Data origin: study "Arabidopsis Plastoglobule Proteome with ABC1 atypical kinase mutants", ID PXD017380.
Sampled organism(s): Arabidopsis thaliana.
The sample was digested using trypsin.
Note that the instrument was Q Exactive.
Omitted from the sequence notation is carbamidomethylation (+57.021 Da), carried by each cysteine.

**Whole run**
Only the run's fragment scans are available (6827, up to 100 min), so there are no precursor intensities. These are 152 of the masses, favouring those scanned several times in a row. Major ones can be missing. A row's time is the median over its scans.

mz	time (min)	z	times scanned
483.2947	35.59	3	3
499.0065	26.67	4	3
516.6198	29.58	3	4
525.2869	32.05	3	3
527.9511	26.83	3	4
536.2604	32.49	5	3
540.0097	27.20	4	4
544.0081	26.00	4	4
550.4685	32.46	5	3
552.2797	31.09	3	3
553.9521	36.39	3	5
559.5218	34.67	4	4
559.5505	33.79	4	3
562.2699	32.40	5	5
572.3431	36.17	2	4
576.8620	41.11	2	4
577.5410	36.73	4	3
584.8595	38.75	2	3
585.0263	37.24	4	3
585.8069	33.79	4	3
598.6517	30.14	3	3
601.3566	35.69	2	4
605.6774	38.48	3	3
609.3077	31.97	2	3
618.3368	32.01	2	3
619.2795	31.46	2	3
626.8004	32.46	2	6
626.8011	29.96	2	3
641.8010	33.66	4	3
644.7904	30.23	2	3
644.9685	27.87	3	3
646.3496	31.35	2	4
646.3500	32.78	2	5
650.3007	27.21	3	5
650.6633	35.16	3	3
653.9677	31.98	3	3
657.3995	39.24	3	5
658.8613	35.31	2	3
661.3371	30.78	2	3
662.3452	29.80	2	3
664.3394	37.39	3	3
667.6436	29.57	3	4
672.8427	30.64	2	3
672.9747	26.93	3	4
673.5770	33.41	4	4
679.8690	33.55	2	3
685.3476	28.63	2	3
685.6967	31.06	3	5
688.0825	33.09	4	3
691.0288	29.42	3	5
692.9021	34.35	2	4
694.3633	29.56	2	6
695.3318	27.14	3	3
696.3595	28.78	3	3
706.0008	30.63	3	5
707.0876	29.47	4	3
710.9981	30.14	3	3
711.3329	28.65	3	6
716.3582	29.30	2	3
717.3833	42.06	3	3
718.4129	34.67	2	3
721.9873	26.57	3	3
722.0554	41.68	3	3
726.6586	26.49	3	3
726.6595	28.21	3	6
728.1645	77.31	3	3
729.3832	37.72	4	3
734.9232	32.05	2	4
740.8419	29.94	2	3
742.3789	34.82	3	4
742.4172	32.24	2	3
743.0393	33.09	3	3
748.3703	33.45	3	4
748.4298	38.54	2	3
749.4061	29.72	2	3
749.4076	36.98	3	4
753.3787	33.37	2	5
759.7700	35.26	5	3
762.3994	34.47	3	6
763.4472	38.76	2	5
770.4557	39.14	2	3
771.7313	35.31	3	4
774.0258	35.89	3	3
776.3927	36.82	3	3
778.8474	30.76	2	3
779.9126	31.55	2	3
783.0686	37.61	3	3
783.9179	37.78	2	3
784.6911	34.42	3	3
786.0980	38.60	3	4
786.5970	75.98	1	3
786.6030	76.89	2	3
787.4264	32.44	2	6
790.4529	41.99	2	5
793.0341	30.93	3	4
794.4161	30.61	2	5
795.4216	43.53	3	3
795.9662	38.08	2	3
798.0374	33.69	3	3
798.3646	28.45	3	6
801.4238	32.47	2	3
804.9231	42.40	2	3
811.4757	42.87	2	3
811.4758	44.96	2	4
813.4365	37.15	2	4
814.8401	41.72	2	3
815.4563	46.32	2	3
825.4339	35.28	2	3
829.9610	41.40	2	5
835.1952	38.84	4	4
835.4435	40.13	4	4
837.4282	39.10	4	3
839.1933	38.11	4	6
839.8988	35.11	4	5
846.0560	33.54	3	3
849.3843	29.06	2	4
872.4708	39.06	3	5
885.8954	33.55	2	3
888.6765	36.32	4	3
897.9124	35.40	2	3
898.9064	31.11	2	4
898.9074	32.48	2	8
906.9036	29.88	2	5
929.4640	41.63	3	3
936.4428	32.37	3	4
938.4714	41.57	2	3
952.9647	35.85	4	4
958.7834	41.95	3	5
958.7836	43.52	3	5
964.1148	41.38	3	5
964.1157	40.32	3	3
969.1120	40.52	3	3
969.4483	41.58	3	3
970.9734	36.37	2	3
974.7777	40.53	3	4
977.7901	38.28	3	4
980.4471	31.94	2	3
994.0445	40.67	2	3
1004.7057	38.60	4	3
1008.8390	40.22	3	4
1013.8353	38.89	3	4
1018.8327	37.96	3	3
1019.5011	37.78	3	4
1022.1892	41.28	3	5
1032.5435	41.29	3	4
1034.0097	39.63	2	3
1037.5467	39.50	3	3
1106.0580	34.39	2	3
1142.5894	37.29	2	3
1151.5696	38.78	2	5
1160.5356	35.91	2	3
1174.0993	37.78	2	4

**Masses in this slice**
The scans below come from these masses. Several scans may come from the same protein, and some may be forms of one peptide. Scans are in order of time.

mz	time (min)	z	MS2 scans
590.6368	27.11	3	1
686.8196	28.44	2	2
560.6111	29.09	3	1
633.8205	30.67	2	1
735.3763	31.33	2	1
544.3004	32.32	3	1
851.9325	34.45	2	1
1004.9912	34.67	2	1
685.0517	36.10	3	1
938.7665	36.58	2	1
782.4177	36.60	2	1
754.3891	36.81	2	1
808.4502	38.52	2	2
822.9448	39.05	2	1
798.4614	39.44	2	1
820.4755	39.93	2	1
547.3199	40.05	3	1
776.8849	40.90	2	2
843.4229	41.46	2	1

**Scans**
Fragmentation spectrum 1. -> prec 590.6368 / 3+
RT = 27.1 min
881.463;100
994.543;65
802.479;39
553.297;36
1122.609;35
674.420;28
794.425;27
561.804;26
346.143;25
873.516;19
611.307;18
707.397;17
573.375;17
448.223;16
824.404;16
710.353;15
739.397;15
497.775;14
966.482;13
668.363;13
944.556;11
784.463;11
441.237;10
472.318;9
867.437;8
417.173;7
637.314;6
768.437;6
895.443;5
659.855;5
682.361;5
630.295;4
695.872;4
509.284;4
Matches:
1. EYAANVQLSSGARPVHA	probable
Ions assigned:
ion	m/z
y9	881.463
y10	994.543
y11-NH3(2+)	553.297
y11	1122.609
y8	794.425
y11(2+)	561.804
b3-H2O	346.143
y7	707.397
y15(2+)	739.397
y10(2+)	497.775
y13(2+)	668.363
y9(2+)	441.237
b4-H2O	417.173
y13-NH3(2+)	659.855
b6-H2O	630.295

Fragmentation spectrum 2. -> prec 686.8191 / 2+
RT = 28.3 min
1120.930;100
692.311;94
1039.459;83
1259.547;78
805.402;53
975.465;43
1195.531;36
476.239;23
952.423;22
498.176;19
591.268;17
Matches:
1. IGYSM[Oxidation]ITDAEEK	confident
Ions assigned:
ion	m/z
y6	692.311
y9	1039.459
y11	1259.547
y7	805.402
y9-CH4SO	975.465
y4	476.239
y8	952.423
y5	591.268

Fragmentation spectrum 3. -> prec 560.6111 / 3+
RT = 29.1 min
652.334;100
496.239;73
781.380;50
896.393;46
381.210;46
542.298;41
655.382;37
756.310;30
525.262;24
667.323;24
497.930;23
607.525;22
Matches:
1. KVGEQLEDEGVDSFK	confident
Ions assigned:
ion	m/z
y6	652.334
y4	496.239
y7	781.380
y8	896.393
y3	381.210
b5	542.298
b6	655.382
b5-NH3	525.262

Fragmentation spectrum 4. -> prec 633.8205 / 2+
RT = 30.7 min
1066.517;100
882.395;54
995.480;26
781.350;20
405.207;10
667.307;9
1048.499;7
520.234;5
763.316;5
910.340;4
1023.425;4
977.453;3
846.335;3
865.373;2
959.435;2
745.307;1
Matches:
1. TVALTNFDTER	confident
Ions assigned:
ion	m/z
y9	1066.517
y7	882.395
y8	995.480
y6	781.350
y3	405.207
y5	667.307
y9-H2O	1048.499
y4	520.234
y8-H2O	977.453
y7-NH3	865.373

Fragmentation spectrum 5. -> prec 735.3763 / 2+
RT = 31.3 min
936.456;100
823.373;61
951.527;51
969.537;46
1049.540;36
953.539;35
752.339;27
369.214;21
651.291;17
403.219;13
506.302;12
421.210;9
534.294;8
Matches:
1. YGSLIIATGCTASR	probable
Ions assigned:
ion	m/z
y9	936.456
y8	823.373
y10	1049.540
y7	752.339
y6	651.291
a5	506.302
b4	421.210
b5	534.294

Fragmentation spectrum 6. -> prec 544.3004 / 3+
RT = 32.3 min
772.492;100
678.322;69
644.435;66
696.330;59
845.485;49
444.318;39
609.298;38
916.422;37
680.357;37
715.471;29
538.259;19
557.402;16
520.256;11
Matches:
1. AVHTEASYGASLLALK	confident
Ions assigned:
ion	m/z
y8	772.492
b7-H2O	678.322
y6	644.435
b7	696.330
y4	444.318
b6	609.298
b9	916.422
y7	715.471
b5	538.259
y5	557.402
b5-H2O	520.256

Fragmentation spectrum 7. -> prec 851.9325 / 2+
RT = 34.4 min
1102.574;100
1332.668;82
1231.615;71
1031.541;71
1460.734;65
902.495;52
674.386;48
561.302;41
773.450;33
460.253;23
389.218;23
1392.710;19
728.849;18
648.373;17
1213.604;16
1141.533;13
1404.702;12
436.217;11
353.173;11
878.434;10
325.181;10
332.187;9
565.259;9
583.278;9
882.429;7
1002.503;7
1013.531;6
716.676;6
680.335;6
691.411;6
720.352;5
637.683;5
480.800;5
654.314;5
Matches:
1. ELGATEAEEVLTAGGGAK	confident
Ions assigned:
ion	m/z
y12	1102.574
y14	1332.668
y13	1231.615
y11	1031.541
y16	1460.734
y10	902.495
y8	674.386
y7	561.302
y9	773.450
y6	460.253
y5	389.218
y13-H2O	1213.604
b6-H2O	583.278
y11-H2O	1013.531
b7-H2O	654.314

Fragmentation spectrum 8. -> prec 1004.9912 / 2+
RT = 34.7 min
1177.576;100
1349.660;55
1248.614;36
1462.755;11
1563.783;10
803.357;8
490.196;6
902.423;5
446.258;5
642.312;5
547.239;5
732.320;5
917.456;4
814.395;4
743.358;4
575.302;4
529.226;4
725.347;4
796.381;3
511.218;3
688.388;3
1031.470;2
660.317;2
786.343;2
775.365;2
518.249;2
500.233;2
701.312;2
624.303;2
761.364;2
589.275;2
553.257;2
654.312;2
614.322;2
Matches:
1. AATSDTLTAPYNDLEAVEK	confident
Ions assigned:
ion	m/z
y10	1177.576
y12	1349.660
y11	1248.614
y13	1462.755
y14	1563.783
int. PYND	490.196
y4	446.258
b7-H2O	642.312
b6	547.239
int. PYNDLE	732.320
y8	917.456
b9-H2O	814.395
b8-H2O	743.358
y5	575.302
b6-H2O	529.226
y6	688.388
b7	660.317
b8	761.364

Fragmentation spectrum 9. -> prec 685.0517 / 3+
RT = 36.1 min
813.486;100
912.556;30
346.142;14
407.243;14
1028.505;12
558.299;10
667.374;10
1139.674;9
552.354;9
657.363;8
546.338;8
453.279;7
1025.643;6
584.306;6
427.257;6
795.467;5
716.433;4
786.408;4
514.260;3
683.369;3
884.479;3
Matches:
1. KIARSGSIVIM[Oxidation]SIHQPSGR	possible
Ions assigned:
ion	m/z
b8	813.486
b9	912.556
b8(2+)	407.243
y9	1028.505
b10	1025.643
b8-H2O	795.467
b7-NH3	683.369

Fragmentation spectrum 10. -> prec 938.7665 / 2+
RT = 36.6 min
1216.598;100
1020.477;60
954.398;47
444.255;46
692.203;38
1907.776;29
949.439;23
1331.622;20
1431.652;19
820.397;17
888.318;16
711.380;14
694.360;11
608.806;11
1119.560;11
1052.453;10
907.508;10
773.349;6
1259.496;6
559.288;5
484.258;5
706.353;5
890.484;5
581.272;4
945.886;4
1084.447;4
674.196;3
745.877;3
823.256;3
Matches: none found

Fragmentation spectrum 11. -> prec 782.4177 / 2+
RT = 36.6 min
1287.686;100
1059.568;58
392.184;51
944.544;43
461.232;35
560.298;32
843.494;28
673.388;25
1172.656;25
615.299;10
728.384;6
Matches:
1. YLDLDTGIIVANEK	confident
Ions assigned:
ion	m/z
y12	1287.686
y10	1059.568
b3	392.184
y9	944.544
y4	461.232
y5	560.298
y8	843.494
y6	673.388
y11	1172.656

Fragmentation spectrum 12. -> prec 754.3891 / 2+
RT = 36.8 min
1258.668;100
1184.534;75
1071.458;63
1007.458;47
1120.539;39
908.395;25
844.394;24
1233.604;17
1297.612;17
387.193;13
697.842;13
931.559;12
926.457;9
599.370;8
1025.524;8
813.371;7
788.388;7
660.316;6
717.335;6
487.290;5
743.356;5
Matches:
1. LPILYTM[Oxidation]SWPDR	confident
Ions assigned:
ion	m/z
y9	1184.534
y8	1071.458
y8-CH4SO	1007.458
y9-CH4SO	1120.539
y7	908.395
y7-CH4SO	844.394
y10	1297.612
y3	387.193
y11(2+)	697.842
y5	660.316
int. PILY	487.290

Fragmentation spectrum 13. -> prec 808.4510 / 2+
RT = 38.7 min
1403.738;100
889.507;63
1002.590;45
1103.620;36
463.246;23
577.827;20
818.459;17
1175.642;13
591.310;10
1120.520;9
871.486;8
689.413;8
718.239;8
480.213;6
Matches:
1. VLGNETIAELLTTNK	confident
Ions assigned:
ion	m/z
y13	1403.738
y8	889.507
y9	1002.590
y10	1103.620
y4	463.246
y7	818.459
y8-H2O	871.486
y6	689.413

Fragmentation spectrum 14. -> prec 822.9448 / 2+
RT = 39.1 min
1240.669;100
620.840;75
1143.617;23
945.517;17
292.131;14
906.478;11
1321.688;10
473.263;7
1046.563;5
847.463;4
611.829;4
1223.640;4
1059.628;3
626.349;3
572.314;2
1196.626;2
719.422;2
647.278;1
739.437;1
Matches:
1. SGFIPPTPEFINGLR	probable
Ions assigned:
ion	m/z
y11	1240.669
y11(2+)	620.840
y10	1143.617
y8	945.517
b3	292.131
y8(2+)	473.263
y9	1046.563
y11-H2O(2+)	611.829
y11-NH3	1223.640
y10(2+)	572.314
y6	719.422

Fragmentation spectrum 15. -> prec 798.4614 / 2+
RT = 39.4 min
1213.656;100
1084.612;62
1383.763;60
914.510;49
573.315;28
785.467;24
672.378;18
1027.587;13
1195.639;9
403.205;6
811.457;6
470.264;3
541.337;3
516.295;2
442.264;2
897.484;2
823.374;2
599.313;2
Matches:
1. VLGIEGIELVGINNR	confident
Ions assigned:
ion	m/z
y11	1213.656
y10	1084.612
y13	1383.763
y8	914.510
y5	573.315
y7	785.467
y6	672.378
y9	1027.587
y11-H2O	1195.639
y3	403.205
b8	811.457
y4	516.295
y8-NH3	897.484

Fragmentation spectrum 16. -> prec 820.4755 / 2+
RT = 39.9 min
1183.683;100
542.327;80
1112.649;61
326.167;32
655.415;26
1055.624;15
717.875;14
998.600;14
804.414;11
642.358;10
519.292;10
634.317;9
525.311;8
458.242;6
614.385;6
Matches:
1. ETLIAGGPFVLPLANK	probable
Ions assigned:
ion	m/z
y12	1183.683
y5	542.327
y11	1112.649
b3-H2O	326.167
y6	655.415
y10	1055.624
y9	998.600
y5-NH3	525.311

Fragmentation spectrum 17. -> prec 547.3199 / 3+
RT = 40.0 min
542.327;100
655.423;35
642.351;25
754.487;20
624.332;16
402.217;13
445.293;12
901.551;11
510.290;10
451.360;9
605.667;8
Matches:
1. ETLIAGGPFVLPLANK	probable
Ions assigned:
ion	m/z
y5	542.327
y6	655.423
b7	642.351
y7	754.487
b7-H2O	624.332
y8	901.551
b5-H2O	510.290

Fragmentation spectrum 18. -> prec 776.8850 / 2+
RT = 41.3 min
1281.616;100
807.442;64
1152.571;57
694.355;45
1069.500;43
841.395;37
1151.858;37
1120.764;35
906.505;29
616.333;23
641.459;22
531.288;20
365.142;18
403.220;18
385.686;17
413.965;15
Matches:
1. SALEDMVLYNLER	confident
Ions assigned:
ion	m/z
y10	1281.616
y6	807.442
y9	1152.571
y5	694.355
y7	906.505
y4	531.288

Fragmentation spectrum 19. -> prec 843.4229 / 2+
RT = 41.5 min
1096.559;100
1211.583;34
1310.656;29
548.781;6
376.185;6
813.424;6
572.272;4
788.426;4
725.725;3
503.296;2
Matches:
1. EFVVDPWQIYYAR	probable
Ions assigned:
ion	m/z
y8	1096.559
y9	1211.583
y10	1310.656
y8(2+)	548.781
b3	376.185
y6	813.424

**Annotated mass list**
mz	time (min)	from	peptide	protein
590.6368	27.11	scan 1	EYAANVQLSSGARPVHA	DXR
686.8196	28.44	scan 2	IGYSM[Oxidation]ITDAEEK	OASB
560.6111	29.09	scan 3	KVGEQLEDEGVDSFK	Transaldolase (A0A654G0W2)
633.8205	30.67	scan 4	TVALTNFDTER	hypothetical protein (A0A7G2EEC1)
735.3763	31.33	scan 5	YGSLIIATGCTASR	MDAR5
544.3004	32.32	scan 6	AVHTEASYGASLLALK	XK1
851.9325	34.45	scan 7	ELGATEAEEVLTAGGGAK	XK1
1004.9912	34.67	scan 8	AATSDTLTAPYNDLEAVEK	GSA1
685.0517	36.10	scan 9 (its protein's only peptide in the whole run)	KIARSGSIVIM[Oxidation]SIHQPSGR (uncertain)	ABCG17, if the peptide is right (rests on one peptide)
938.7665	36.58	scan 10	not assigned	-
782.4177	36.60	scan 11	YLDLDTGIIVANEK	SAL1
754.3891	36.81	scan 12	LPILYTM[Oxidation]SWPDR	DXR
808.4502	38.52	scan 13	VLGNETIAELLTTNK	COP9 signalosome complex subunit 3 (A0A7G2FEI6)
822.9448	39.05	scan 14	SGFIPPTPEFINGLR	GSA1
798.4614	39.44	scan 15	VLGIEGIELVGINNR	IGPS
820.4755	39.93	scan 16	ETLIAGGPFVLPLANK	DXR
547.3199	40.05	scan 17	ETLIAGGPFVLPLANK	DXR
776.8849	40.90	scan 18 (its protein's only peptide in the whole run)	SALEDMVLYNLER	SPS1 (rests on one peptide)
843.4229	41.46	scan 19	EFVVDPWQIYYAR	IGPS

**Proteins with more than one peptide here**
- Scans 1, 12, 16 and 17: 3 peptides of 1-deoxy-D-xylulose 5-phosphate reductoisomerase, chloroplastic (DXR, Q9XFS9). These scans cover residues 205-220, 347-358 and 461-477 of its 477 residues.
- Scans 6 and 7: 2 peptides of D-ribulose kinase (XK1, Q8L794). These scans cover residues 419-436 and 455-470 of its 478 residues.
- Scans 8 and 14: 2 peptides of Glutamate-1-semialdehyde 2,1-aminomutase 1, chloroplastic (GSA1, P42799). These scans cover residues 220-238 and 259-273 of its 474 residues.
- Scans 15 and 19: 2 peptides of Indole-3-glycerol phosphate synthase, chloroplastic (IGPS, P49572). These scans cover residues 249-261 and 307-321 of its 402 residues.